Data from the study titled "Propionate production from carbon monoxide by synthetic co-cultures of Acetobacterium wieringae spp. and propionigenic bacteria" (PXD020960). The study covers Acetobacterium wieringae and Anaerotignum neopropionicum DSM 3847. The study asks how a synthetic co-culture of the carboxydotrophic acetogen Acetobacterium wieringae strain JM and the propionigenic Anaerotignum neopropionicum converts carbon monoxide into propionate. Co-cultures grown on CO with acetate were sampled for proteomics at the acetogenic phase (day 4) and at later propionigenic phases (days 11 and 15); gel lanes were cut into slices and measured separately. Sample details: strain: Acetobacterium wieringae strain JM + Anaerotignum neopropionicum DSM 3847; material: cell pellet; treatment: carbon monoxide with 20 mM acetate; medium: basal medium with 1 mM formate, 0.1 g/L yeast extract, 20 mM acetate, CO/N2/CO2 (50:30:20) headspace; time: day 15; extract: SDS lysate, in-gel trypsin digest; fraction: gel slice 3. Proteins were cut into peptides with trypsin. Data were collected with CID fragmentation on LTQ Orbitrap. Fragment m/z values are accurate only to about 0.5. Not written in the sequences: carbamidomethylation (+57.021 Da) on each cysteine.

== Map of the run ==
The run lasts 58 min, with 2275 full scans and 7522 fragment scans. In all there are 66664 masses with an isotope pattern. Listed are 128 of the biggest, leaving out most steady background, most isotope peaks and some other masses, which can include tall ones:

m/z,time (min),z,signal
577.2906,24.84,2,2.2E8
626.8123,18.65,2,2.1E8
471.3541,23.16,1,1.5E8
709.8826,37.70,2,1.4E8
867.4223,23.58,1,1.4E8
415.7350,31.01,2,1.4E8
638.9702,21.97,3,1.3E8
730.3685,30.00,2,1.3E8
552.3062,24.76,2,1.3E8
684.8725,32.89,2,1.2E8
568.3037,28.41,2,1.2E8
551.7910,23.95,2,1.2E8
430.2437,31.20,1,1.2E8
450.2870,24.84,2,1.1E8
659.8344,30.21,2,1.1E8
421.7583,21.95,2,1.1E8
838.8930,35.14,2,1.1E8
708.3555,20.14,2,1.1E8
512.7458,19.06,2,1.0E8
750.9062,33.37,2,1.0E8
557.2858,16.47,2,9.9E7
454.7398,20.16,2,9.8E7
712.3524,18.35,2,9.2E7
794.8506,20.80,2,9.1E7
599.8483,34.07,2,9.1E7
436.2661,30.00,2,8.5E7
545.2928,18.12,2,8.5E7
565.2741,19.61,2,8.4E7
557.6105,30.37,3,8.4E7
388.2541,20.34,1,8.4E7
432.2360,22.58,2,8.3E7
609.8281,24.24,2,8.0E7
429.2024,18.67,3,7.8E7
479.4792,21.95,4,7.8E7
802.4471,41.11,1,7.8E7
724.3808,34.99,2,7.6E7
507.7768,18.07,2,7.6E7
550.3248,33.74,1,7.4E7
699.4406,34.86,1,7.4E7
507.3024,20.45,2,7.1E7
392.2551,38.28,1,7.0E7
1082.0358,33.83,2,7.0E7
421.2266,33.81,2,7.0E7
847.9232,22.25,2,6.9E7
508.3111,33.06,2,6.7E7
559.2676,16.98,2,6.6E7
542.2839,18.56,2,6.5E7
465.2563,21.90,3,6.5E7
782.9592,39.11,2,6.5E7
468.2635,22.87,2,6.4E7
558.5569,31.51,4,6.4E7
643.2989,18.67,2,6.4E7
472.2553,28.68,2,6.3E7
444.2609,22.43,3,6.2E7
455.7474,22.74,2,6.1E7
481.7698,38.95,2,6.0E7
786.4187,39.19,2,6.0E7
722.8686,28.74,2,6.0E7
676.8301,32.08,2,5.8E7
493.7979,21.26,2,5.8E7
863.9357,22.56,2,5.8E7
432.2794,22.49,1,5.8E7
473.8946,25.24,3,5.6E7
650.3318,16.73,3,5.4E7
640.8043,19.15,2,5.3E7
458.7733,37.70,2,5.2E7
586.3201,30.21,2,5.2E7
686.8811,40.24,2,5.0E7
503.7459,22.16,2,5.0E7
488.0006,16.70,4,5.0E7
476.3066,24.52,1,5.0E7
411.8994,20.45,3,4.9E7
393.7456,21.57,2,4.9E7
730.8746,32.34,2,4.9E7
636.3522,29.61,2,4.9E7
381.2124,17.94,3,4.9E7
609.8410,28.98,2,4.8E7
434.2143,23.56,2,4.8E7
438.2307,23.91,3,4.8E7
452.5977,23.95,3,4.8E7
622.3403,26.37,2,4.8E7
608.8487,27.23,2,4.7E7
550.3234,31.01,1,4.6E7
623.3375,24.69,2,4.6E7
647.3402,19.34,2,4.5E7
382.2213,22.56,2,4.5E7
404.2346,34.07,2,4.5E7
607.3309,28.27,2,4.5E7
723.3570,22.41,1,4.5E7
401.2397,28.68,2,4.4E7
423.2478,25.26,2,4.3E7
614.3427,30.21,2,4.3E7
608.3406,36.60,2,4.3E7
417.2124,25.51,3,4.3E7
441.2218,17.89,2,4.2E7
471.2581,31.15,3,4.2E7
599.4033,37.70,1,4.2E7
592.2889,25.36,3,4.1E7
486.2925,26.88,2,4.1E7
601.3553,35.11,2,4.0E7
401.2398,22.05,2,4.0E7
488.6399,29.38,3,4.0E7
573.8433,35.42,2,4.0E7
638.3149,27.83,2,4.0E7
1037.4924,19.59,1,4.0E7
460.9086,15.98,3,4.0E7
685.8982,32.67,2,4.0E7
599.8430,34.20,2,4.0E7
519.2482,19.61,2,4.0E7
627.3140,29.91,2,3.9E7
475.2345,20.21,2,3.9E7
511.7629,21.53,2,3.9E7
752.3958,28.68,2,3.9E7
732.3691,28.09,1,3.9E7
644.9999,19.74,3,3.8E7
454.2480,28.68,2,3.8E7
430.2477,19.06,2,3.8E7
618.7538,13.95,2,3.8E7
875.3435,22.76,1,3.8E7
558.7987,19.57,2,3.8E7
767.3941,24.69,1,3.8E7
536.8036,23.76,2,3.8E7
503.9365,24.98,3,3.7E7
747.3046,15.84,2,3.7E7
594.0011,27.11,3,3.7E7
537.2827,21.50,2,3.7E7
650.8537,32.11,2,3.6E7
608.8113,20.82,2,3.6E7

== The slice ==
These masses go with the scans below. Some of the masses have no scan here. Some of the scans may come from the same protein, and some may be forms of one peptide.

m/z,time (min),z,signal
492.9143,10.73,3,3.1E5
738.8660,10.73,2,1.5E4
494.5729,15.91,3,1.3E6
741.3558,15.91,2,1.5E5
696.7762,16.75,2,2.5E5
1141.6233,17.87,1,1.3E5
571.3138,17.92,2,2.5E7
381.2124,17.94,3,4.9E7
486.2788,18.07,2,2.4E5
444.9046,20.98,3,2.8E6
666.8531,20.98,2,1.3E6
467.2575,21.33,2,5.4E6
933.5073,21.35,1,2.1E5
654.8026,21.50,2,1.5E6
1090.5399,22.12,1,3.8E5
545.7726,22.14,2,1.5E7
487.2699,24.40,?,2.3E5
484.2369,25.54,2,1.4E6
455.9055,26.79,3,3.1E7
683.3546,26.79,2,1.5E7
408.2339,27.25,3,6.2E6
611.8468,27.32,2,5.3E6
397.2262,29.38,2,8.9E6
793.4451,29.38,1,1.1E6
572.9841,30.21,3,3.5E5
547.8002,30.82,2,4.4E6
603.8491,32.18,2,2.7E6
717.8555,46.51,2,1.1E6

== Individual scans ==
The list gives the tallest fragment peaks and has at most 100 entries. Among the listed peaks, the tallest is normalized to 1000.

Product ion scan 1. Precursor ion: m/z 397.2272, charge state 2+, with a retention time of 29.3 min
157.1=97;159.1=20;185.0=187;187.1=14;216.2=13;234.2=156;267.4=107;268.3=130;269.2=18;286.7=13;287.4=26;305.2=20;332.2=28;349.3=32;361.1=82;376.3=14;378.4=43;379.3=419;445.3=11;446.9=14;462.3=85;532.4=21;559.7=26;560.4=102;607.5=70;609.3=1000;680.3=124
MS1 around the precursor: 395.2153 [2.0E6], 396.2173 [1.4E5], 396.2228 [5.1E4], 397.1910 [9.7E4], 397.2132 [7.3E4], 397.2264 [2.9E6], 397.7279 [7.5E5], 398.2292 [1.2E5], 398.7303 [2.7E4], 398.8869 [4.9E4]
First choice: IAFLDSK (near certain)
Marked peaks: y5 at 609.3, b2 at 185.0, y2 at 234.2, y6 at 680.3, b5 at 560.4, a2 at 157.1, y4 at 462.3, y3 at 349.3, a5 at 532.4, y5 2+ at 305.2

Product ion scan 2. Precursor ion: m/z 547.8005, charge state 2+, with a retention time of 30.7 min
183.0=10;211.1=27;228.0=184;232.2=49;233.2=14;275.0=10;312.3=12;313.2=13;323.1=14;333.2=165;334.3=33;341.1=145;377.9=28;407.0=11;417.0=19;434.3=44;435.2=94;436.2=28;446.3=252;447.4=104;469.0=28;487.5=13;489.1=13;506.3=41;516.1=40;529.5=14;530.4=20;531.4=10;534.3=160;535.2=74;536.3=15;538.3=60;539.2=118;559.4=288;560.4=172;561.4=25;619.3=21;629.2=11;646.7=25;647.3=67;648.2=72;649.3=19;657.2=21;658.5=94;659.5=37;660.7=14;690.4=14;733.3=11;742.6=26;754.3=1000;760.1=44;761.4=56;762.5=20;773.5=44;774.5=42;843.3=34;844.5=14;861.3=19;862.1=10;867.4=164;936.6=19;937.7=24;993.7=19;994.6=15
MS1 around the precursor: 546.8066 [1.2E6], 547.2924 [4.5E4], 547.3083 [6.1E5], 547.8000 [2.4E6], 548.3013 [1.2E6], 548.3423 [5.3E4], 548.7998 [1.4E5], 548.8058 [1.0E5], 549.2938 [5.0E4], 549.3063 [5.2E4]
First choice: LNIPSYIM(ox)K (very likely)
Marked peaks: y6 at 754.3, b2 at 228.0, y7 at 867.4, b3 at 341.1, y7 2+ at 434.3, a7 at 773.5, y6 2+ at 377.9, b2-NH3 at 211.1, y5 at 657.2

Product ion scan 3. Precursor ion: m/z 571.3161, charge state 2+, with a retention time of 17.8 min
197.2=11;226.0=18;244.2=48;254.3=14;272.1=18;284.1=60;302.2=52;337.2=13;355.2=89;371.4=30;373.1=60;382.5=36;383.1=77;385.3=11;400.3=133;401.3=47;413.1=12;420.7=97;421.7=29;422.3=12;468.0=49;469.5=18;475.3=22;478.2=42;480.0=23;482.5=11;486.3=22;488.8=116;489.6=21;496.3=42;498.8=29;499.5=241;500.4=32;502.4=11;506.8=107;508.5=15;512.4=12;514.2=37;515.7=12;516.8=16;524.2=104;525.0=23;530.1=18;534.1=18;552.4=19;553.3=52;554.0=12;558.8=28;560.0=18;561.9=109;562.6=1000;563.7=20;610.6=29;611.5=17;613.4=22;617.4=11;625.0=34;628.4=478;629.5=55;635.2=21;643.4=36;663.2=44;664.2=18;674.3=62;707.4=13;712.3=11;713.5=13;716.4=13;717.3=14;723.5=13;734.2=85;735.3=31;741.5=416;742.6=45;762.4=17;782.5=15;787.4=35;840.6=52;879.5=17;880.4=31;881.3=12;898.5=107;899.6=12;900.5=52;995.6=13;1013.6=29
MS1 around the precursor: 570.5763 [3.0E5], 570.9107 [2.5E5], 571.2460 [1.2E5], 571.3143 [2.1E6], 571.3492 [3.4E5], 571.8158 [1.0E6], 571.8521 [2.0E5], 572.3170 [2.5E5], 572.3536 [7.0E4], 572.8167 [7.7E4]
First choice: EGDVIEVRPK (near certain)
Marked peaks: p-H2O 2+ at 562.6, y5 at 628.4, y6 at 741.5, y4 at 499.5, y3 at 400.3, b8 at 898.5, y9 2+ at 506.8, y7 2+ at 420.7, b3-H2O at 284.1, y5 isotope at 629.5, y7 at 840.6, b3 at 302.2, y2 at 244.2, b5-H2O at 496.3, b5 at 514.2, b6 at 643.4, y4 isotope at 500.4, y6 2+ at 371.4, a5 at 486.3, b8 isotope at 899.6

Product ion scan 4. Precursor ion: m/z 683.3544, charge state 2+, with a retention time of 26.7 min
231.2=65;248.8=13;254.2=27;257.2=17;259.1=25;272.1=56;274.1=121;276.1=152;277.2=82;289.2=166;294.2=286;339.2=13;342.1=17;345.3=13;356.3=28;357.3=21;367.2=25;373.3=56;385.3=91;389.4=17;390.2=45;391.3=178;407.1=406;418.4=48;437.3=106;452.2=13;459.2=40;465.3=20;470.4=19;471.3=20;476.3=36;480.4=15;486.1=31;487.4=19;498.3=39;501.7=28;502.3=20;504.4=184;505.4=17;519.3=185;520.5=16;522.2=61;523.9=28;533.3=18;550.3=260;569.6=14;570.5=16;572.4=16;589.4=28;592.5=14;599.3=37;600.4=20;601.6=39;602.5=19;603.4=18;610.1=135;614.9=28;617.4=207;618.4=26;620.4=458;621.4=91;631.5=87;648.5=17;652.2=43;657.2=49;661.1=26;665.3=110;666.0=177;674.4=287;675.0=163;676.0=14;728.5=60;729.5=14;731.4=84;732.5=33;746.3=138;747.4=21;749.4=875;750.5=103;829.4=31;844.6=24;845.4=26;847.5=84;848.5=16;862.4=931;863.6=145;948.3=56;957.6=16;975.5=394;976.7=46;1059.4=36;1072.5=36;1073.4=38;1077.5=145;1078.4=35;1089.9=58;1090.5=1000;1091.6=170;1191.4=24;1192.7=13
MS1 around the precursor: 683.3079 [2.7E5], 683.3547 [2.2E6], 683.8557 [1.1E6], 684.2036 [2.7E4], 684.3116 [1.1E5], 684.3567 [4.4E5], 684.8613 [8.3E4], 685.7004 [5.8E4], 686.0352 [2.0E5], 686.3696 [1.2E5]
First choice: FKDILETTENR (near certain)
Marked peaks: y9 at 1090.5, y7 at 862.4, y6 at 749.4, y5 at 620.4, y8 at 975.5, p-H2O 2+ at 674.4, b5 at 617.4, y4 at 519.3, b4 at 504.4, b3 at 391.3, y9 isotope at 1091.6, y2 at 289.2, b2 at 276.1, b9 at 1077.5, y7 isotope at 863.6, b6 at 746.3, y10 2+ at 610.1, y6 isotope at 750.5, y5 isotope at 621.4, b7 at 847.5, y6-H2O at 731.4, b6-H2O at 728.5, b3-H2O at 373.3, y2-NH3 at 272.1, y8 isotope at 976.7, b5-H2O at 599.3, a4 at 476.3, y9-H2O at 1072.5, b9 isotope at 1078.4, y6-H2O isotope at 732.5, b7-H2O at 829.4, a5 at 589.4, y7-NH3 at 845.4, b5 isotope at 618.4, b2-NH3 at 259.1, b6 isotope at 747.4, b4 isotope at 505.4, b7 isotope at 848.5, y4 isotope at 520.5

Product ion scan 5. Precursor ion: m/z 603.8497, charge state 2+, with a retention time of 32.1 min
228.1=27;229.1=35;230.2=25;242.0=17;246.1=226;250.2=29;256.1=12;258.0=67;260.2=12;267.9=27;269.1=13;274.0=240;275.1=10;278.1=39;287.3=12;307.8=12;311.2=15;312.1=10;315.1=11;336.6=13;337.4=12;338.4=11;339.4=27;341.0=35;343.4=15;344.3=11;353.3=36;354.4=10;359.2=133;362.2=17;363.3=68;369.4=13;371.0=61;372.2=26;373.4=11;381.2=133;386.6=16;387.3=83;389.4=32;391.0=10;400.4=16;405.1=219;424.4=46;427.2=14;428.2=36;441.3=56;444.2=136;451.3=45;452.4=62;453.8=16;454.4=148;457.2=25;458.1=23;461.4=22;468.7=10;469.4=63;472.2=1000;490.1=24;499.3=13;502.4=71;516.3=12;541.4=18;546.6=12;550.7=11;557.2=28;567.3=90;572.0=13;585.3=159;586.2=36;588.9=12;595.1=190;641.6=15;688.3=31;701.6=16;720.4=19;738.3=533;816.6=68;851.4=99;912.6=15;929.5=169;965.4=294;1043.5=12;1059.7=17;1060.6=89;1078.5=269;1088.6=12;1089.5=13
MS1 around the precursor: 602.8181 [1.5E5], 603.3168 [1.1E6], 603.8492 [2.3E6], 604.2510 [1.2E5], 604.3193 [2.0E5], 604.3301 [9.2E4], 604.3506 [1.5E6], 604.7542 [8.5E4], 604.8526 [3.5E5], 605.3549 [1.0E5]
First choice: KLNIPSYIMK (near certain)
Marked peaks: y6 at 738.3, y8 at 965.4, y9 at 1078.5, p-H2O 2+ at 595.1, b8 at 929.5, y7 at 851.4, b9 at 1060.6, b7 at 816.6, b4 at 469.4, b4-NH3 at 452.4, a4 at 441.3, b4-H2O at 451.3, y2 at 278.1, b3-NH3 at 339.4

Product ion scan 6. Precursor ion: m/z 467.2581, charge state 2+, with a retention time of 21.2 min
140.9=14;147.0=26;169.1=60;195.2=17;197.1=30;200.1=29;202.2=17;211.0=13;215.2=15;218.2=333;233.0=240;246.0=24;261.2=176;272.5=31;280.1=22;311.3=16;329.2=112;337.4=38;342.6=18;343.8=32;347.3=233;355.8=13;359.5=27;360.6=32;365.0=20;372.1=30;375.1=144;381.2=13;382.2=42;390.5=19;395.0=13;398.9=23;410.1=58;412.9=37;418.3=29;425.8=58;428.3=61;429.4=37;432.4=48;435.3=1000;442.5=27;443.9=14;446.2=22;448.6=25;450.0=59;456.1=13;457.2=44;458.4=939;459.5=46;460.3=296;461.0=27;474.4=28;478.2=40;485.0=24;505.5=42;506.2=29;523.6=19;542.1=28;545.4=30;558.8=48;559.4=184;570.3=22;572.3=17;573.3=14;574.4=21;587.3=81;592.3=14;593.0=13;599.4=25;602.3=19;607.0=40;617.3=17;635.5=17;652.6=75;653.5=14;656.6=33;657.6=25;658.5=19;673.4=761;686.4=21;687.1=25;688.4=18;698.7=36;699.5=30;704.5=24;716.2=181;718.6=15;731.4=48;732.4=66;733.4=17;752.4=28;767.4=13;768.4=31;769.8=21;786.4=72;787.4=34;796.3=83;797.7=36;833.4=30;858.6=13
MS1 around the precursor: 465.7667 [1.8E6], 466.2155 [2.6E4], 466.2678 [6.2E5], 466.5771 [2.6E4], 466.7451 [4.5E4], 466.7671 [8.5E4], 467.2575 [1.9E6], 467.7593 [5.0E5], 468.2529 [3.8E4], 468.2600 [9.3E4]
First choice: M(ox)LNVIEAK (near certain)
Marked peaks: p-H2O 2+ at 458.4, y6 at 673.4, y2 at 218.2, y4 at 460.3, a2 at 233.0, y3 or a3 at 347.3, y5 at 559.4, b6 at 716.2, b2 at 261.2, b3 at 375.1, y3-H2O at 329.2, b5 at 587.3, y7 at 786.4, b4-NH3 at 457.2, b7 at 787.4, b5-NH3 at 570.3

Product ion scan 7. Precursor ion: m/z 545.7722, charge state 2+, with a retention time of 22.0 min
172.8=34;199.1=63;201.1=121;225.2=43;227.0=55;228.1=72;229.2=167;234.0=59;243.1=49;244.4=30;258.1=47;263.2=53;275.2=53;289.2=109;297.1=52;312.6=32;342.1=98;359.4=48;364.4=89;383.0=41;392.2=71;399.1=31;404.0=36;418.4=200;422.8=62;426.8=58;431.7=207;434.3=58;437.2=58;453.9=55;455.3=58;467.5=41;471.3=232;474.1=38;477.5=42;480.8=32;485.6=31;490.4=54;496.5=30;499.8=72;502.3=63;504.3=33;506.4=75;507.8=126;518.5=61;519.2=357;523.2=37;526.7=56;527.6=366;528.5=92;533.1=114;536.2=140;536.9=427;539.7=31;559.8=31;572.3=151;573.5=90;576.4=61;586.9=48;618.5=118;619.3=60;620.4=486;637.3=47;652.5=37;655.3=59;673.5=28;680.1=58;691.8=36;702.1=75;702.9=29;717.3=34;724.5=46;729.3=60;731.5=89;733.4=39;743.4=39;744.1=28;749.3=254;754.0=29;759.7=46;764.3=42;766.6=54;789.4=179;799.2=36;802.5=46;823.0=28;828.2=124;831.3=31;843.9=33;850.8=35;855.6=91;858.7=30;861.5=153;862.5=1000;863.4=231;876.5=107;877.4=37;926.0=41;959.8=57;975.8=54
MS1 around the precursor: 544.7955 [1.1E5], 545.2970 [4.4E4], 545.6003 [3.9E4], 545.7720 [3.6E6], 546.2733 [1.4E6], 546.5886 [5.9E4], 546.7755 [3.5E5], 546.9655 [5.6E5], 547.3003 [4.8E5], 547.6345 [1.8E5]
Against scan 4, the neutral mass is about 275.16 Da lighter. Recurring here: scan 4's y2, y4, y5, y6 and y7. Shifted by that mass: that scan's b4 to 229.2 (b2 here), b6 to 471.3 (b4 here), b7 to 572.3 (b5 here).
First choice: DILETTENR (near certain)
Marked peaks: y7 at 862.5, y5 at 620.4, p-H2O 2+ at 536.9, y4 at 519.2, y6 at 749.3, b4 at 471.3, y7 isotope at 863.4, y7 2+ at 431.7, y3 at 418.4, b2 at 229.2, b5 at 572.3, a2 at 201.1, y2 at 289.2, y4-NH3 at 502.3

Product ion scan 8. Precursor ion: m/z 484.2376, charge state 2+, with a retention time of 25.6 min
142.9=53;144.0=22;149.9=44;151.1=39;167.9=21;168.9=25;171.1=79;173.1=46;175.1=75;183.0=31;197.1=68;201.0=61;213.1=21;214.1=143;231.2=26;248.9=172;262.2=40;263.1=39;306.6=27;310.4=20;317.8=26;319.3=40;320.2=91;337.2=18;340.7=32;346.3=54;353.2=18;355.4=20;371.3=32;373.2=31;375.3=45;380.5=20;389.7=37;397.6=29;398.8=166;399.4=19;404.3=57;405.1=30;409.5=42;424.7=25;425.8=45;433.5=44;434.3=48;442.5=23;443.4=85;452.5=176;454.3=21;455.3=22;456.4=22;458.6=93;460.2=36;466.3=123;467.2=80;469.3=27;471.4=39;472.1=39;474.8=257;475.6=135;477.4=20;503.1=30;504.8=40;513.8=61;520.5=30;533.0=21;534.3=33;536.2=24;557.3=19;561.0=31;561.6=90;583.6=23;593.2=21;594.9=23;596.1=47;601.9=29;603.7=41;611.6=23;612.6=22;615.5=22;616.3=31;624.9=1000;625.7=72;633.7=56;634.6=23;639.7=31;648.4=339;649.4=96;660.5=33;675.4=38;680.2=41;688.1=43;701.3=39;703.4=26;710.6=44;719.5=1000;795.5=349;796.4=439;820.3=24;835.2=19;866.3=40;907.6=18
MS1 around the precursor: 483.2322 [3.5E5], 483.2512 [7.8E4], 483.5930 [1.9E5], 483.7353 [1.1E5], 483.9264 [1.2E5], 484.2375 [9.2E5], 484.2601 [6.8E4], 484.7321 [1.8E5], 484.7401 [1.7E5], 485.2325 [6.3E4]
First choice: TM(ox)ASWLSR (near certain)
Marked peaks: y6 at 719.5, y5 at 648.4, b2 at 248.9, y5 isotope at 649.4, b3 at 320.2, y4 at 561.6, y1 at 175.1, y3 at 375.3, y2 at 262.2, b2-H2O at 231.2

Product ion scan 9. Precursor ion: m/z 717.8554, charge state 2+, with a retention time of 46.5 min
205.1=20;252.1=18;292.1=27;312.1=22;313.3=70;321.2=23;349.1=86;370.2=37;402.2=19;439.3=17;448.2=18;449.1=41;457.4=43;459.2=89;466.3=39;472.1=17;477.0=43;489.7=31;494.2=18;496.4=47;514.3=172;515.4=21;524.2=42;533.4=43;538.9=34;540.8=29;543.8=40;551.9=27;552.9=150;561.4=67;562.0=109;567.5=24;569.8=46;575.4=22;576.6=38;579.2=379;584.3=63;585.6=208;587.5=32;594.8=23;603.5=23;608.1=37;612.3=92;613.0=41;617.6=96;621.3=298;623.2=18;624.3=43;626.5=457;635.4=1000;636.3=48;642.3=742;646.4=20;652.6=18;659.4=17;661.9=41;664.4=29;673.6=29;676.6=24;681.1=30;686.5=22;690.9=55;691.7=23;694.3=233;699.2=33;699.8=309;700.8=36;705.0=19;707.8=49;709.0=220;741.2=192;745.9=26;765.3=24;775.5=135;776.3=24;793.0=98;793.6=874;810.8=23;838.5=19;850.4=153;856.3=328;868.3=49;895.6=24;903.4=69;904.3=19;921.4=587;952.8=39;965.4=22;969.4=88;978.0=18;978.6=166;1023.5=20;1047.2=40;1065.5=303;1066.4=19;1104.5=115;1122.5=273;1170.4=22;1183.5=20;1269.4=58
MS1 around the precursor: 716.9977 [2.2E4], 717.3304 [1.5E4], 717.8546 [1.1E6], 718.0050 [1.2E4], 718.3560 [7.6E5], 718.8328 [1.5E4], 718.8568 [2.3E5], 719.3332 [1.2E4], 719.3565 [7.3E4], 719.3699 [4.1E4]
First choice: NHTLLDVGAGSGFF (near certain)
Marked peaks: b13 2+ at 635.4, b7 at 793.6, y7 at 642.3, b9 at 921.4, b5 at 579.2, y9 at 856.3, b11 at 1065.5, b12 at 1122.5, b6 at 694.3, p-H2O 2+ at 709.0, y8 at 741.2, y5 at 514.3, b10 at 978.6, b8 at 850.4, b7-H2O at 775.5, b12-H2O at 1104.5, b12 2+ or b5-NH3 at 562.0, y10 at 969.4, y2 at 313.3, b9-H2O at 903.4, b5-H2O at 561.4, b13 at 1269.4, y7-H2O at 624.3, b4-NH3 at 449.1, b4 at 466.3, y3 at 370.2, y5 isotope at 515.4, y12 at 1183.5, b11 isotope at 1066.4, b2 at 252.1

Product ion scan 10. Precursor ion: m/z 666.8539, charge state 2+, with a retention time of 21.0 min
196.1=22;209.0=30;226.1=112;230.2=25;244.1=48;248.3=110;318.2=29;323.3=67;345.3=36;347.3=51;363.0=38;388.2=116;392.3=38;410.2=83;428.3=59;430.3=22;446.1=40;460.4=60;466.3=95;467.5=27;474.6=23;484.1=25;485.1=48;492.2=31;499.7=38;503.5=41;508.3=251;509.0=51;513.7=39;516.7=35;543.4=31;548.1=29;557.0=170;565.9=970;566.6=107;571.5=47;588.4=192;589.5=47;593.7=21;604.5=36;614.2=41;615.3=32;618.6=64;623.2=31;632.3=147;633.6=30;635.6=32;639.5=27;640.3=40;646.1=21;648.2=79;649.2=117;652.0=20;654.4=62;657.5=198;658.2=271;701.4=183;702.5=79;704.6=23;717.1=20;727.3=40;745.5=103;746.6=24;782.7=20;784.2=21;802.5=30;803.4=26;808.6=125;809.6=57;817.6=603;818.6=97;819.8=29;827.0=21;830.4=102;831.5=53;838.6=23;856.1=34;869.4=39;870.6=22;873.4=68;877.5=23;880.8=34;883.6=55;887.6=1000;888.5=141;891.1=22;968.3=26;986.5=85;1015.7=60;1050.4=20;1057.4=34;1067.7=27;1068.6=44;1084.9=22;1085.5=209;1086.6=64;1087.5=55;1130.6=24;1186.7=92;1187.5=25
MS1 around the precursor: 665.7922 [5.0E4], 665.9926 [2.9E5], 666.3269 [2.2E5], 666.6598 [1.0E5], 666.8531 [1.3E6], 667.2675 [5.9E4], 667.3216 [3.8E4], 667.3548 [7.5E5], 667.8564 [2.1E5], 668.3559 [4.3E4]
First choice: SDDKGEIQLVTK (near certain)
Marked peaks: y8 at 887.6, y10 2+ at 565.9, y9 2+ at 508.3, b10 at 1085.5, y5 at 588.4, y6 at 701.4, y10-H2O 2+ at 557.0, b6 at 632.3, y8 isotope at 888.5, y2 at 248.3, b7 at 745.5, y7 at 830.4, b11 at 1186.7, b9 at 986.5, y6 isotope at 702.5, b8 at 873.4, b10 isotope at 1086.6, y4 at 460.4, y9 at 1015.7, b4-H2O at 428.3, y7 isotope at 831.5, y3 at 347.3, y5 isotope at 589.5, b10-NH3 at 1068.6, b6-H2O at 614.2, b7-H2O at 727.3, b3 at 318.2, y2-H2O at 230.2, b11 isotope at 1187.5, b7 isotope at 746.6

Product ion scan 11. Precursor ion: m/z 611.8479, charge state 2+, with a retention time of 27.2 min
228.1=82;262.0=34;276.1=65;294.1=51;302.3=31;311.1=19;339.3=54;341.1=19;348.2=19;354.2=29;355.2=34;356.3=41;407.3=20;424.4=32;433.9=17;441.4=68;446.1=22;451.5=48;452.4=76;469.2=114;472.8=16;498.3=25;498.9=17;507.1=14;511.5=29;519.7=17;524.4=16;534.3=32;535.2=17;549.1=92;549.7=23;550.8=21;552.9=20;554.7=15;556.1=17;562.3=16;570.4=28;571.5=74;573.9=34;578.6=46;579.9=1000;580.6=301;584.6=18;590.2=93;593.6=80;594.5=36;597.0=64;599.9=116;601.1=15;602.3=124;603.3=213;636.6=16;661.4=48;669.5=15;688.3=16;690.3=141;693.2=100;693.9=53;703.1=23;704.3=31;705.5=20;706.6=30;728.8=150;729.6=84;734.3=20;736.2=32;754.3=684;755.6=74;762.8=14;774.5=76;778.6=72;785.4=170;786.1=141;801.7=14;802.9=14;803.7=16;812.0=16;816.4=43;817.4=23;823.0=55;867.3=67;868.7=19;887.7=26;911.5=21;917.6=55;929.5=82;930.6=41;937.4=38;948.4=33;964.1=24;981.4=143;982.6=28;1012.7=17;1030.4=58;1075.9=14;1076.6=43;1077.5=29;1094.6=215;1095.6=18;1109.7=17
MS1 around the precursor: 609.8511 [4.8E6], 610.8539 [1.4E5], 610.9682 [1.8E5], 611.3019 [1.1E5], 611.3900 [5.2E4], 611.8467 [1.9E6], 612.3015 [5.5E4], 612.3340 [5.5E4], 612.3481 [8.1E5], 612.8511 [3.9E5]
Against scan 5, this peptide measures about 16.00 Da heavier. Recurring here: that scan's b4, b7 and b8. Shifted by that mass: that scan's y2 to 294.1, y6 to 754.3, y8 to 981.4, y9 to 1094.6.
First choice: KLNIPSYIM(ox)K (near certain)
Marked peaks: y6 at 754.3, y9 at 1094.6, y8 at 981.4, b4 at 469.2, b8 at 929.5, a4 at 441.4, y2-H2O at 276.1, b3-NH3 at 339.3, y2 at 294.1, b7 at 816.4, b3 at 356.3, b8 isotope at 930.6, y4 at 570.4, b7 isotope at 817.4, b8-H2O at 911.5, y3 at 407.3, y9 isotope at 1095.6

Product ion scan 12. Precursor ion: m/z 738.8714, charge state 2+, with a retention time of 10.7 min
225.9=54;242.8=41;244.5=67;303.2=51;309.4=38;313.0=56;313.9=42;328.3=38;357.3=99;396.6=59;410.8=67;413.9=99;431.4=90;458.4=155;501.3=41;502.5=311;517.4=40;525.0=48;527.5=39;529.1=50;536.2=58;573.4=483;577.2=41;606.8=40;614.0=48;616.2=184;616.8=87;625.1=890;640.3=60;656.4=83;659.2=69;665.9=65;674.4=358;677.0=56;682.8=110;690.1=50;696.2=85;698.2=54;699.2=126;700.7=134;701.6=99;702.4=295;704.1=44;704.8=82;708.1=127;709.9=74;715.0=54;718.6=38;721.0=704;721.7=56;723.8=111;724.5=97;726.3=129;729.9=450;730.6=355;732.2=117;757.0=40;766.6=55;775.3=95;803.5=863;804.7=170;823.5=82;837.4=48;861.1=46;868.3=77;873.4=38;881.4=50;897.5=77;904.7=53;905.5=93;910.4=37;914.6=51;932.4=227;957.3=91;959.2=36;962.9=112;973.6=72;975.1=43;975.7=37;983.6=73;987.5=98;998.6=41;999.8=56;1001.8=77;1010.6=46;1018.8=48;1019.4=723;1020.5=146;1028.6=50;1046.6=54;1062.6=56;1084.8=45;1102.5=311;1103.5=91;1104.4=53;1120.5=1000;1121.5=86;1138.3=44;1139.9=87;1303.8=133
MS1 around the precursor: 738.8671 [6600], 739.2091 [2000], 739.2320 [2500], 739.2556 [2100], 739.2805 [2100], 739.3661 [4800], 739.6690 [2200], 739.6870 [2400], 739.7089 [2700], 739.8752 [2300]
First choice: LDKTSETEAAQQR (near certain)
Marked peaks: y10 at 1120.5, y11 2+ at 625.1, y7 at 803.5, y9 at 1019.4, y5 at 573.4, p-H2O 2+ at 729.9, b6 at 674.4, y4 at 502.5, y6 at 702.4, y8 at 932.4, b4 at 458.4, y9 isotope at 1020.5, b3 at 357.3, b7 at 775.3, y3 at 431.4, y10 isotope at 1121.5, b6-H2O at 656.4, b10 at 1046.6, y2 at 303.2, b10-H2O at 1028.6, a5 at 517.4

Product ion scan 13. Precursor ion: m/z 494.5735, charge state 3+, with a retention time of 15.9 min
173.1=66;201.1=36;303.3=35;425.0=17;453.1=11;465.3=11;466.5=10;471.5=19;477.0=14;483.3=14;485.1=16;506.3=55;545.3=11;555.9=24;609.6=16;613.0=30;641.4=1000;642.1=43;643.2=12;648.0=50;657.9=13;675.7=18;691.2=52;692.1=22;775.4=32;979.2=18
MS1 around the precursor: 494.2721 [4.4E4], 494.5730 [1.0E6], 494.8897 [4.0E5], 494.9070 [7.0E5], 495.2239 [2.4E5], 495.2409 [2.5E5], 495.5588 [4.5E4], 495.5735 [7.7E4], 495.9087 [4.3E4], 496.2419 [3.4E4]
First choice: TVGNVYAM(ox)DPDKR (near certain)
Marked peaks: y11 2+ at 641.4, a2 at 173.1, y8 2+ at 506.3, y12 2+ at 691.2, b2 at 201.1, y2 at 303.3, y10 2+ at 613.0, y9 2+ at 555.9

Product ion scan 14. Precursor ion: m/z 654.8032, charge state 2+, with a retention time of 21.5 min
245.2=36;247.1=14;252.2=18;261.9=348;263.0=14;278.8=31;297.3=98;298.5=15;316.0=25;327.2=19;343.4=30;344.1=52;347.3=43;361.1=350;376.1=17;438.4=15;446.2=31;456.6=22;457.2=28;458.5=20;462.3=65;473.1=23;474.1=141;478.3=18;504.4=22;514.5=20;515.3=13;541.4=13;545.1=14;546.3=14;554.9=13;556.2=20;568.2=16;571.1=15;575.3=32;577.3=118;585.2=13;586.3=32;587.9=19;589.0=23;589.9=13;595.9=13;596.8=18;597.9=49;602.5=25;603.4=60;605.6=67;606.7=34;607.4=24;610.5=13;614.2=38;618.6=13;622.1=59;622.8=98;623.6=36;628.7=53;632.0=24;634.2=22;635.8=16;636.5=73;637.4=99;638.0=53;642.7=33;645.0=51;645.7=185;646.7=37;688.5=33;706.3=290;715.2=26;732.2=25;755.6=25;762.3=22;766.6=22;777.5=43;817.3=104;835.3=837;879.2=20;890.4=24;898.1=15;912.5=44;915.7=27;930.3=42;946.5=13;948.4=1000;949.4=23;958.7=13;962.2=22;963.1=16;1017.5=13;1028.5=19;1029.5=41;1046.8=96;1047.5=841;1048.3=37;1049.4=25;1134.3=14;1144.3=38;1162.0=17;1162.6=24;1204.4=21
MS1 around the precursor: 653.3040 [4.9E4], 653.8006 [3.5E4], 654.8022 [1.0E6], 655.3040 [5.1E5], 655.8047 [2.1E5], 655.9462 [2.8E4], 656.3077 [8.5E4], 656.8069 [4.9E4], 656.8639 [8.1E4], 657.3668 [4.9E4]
First choice: NM(ox)VLEEDDSLK (near certain)
Marked peaks: y8 at 948.4, y9 at 1047.5, y7 at 835.3, b3 at 361.1, b2 at 261.9, y6 at 706.3, p-H2O 2+ at 645.7, b4 at 474.1, y5 at 577.3, y7-H2O at 817.3, y4 at 462.3, b5 at 603.4, b3-NH3 at 344.1, y3 at 347.3, y8-H2O at 930.3, y9-H2O at 1029.5, y9 isotope at 1048.3, b2-NH3 at 245.2, a4 at 446.2, b4-NH3 at 457.2, b6-NH3 at 715.2, y8 isotope at 949.4

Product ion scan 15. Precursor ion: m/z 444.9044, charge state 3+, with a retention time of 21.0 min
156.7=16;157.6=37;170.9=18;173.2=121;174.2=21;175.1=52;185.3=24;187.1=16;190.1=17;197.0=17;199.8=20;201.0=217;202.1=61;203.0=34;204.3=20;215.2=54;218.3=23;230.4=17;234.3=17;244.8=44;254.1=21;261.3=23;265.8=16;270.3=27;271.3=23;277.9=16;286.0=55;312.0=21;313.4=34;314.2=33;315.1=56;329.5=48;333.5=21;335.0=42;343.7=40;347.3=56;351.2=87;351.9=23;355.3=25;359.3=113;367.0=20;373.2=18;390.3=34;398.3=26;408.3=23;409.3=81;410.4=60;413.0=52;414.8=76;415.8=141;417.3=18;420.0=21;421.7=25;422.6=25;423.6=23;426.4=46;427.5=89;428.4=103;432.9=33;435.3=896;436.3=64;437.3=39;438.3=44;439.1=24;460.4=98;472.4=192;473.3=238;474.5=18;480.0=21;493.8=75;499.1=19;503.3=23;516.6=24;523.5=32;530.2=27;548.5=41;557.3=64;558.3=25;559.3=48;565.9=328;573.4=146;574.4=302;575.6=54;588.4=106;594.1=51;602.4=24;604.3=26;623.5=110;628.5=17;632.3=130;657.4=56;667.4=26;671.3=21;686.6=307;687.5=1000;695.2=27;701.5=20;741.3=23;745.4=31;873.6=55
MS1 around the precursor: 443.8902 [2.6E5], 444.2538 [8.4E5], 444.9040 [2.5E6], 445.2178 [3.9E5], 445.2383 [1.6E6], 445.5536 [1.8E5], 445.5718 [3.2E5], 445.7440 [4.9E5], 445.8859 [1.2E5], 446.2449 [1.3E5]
The same neutral mass as scan 10, at another charge and at about the same time. Shared peaks include that scan's b6, b7, b8, y3, y4, y5, y6 and y10 2+.
First choice: SDDKGEIQLVTK (near certain)
Marked peaks: y8-H2O 2+ at 435.3, y10 2+ at 565.9, y7 2+ at 415.8, b6 at 632.3, y11 2+ at 623.5, y5 at 588.4, b8-H2O 2+ or b4-H2O at 428.4, y4 at 460.4, y6 2+ at 351.2, y3 at 347.3, b8 at 873.6, a2 at 175.1, b7 at 745.4, b5 at 503.3, y6 at 701.5

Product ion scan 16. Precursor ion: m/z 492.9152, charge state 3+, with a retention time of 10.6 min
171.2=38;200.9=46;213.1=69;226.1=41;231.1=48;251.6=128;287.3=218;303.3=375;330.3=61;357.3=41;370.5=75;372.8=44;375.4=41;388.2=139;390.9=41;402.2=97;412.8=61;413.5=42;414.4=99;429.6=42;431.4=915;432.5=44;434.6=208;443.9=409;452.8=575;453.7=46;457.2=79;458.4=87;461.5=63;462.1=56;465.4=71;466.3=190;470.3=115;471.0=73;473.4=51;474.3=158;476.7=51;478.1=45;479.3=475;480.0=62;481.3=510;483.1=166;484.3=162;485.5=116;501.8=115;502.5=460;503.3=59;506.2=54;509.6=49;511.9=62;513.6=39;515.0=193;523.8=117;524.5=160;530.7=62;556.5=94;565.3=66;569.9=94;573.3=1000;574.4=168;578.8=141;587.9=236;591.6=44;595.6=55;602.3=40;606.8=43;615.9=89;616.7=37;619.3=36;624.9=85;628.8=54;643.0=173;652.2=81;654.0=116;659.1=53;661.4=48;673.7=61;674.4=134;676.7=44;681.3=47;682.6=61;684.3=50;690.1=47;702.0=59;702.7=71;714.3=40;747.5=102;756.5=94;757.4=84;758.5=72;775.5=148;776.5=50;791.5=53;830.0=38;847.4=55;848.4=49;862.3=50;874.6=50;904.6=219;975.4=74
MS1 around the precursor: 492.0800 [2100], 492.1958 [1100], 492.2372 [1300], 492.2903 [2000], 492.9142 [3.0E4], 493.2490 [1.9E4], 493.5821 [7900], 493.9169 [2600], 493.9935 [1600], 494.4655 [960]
The same neutral mass as scan 12, at another charge and at about the same time. The peaks in common include scan 12's b4, b6, b7, y2, y3, y4, y5 and y11 2+.
First choice: LDKTSETEAAQQR (near certain)
Marked peaks: y5 at 573.3, y3 at 431.4, b8 2+ at 452.8, b9-H2O 2+ at 479.3, y4 at 502.5, b8-H2O 2+ at 443.9, y2 at 303.3, b11 2+ at 587.9, b8 at 904.6, y5 2+ at 287.3, b10-H2O 2+ at 515.0, b12-H2O 2+ at 643.0, y5 isotope at 574.4, b7 at 775.5, b7 2+ at 388.2, b6 at 674.4, b10 2+ at 523.8, y3-NH3 at 414.4, y7 2+ at 402.2, y5-NH3 at 556.5, b4 at 458.4, y11 2+ at 624.9, b12 2+ at 652.2, b7 isotope at 776.5, y3 isotope at 432.5, b3 at 357.3

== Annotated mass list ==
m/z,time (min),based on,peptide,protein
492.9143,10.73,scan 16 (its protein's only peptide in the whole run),LDKTSETEAAQQR,Uncharacterized protein (A0A1F2PHB1) (rests on one peptide)
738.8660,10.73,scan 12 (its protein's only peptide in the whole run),LDKTSETEAAQQR,Uncharacterized protein (A0A1F2PHB1) (rests on one peptide)
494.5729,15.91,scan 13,TVGNVYAM(ox)DPDKR,Class I SAM-dependent methyltransferase (A0ABY6HDV4)
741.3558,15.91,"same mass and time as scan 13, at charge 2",TVGNVYAM(ox)DPDKR,Class I SAM-dependent methyltransferase (A0ABY6HDV4)
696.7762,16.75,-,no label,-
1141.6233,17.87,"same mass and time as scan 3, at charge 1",EGDVIEVRPK,rpsD
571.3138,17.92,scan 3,EGDVIEVRPK,rpsD
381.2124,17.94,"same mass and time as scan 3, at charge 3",EGDVIEVRPK,rpsD
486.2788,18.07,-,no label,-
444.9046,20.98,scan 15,SDDKGEIQLVTK,DegV domain-containing protein (A0A1F2PEE6)
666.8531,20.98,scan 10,SDDKGEIQLVTK,DegV domain-containing protein (A0A1F2PEE6)
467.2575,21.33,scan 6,M(ox)LNVIEAK,Class I SAM-dependent methyltransferase (A0ABY6HDV4)
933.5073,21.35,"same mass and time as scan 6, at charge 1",M(ox)LNVIEAK,Class I SAM-dependent methyltransferase (A0ABY6HDV4)
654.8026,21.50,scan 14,NM(ox)VLEEDDSLK,DegV domain-containing protein (A0A1F2PEE6)
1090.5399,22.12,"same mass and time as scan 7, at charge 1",DILETTENR,rpsD
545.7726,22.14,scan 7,DILETTENR,rpsD
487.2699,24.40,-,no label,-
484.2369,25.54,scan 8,TM(ox)ASWLSR,rpsD
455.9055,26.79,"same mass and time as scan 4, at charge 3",FKDILETTENR,rpsD
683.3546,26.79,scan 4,FKDILETTENR,rpsD
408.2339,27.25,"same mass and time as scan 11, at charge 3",KLNIPSYIM(ox)K,rpsD
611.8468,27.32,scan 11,KLNIPSYIM(ox)K,rpsD
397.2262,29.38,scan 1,IAFLDSK,Class I SAM-dependent methyltransferase (A0ABY6HDV4)
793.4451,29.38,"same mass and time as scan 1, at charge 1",IAFLDSK,Class I SAM-dependent methyltransferase (A0ABY6HDV4)
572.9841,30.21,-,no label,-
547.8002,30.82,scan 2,LNIPSYIM(ox)K,rpsD
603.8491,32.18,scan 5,KLNIPSYIMK,rpsD
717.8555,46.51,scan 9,NHTLLDVGAGSGFF,Class I SAM-dependent methyltransferase (A0ABY6HDV4)

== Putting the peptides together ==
- Scans 1, 6, 9 and 13: 4 peptides of Class I SAM-dependent methyltransferase (LNN31_18405, A0ABY6HDV4, Acetobacterium wieringae). These scans cover residues 14-20, 40-53 and 61-81 of its 199 residues.
- Scans 2, 3, 4, 5, 7, 8 and 11: 6 peptides of Small ribosomal subunit protein uS4 (rpsD, A0A1F2PLW5, Acetobacterium wieringae). These scans cover residues 132-151 and 158-176 of its 209 residues.
- Scans 10, 14 and 15: 2 peptides of DegV domain-containing protein (ACWI_27710, A0A1F2PEE6, Acetobacterium wieringae). These scans cover residues 102-112 and 194-205 of its 281 residues.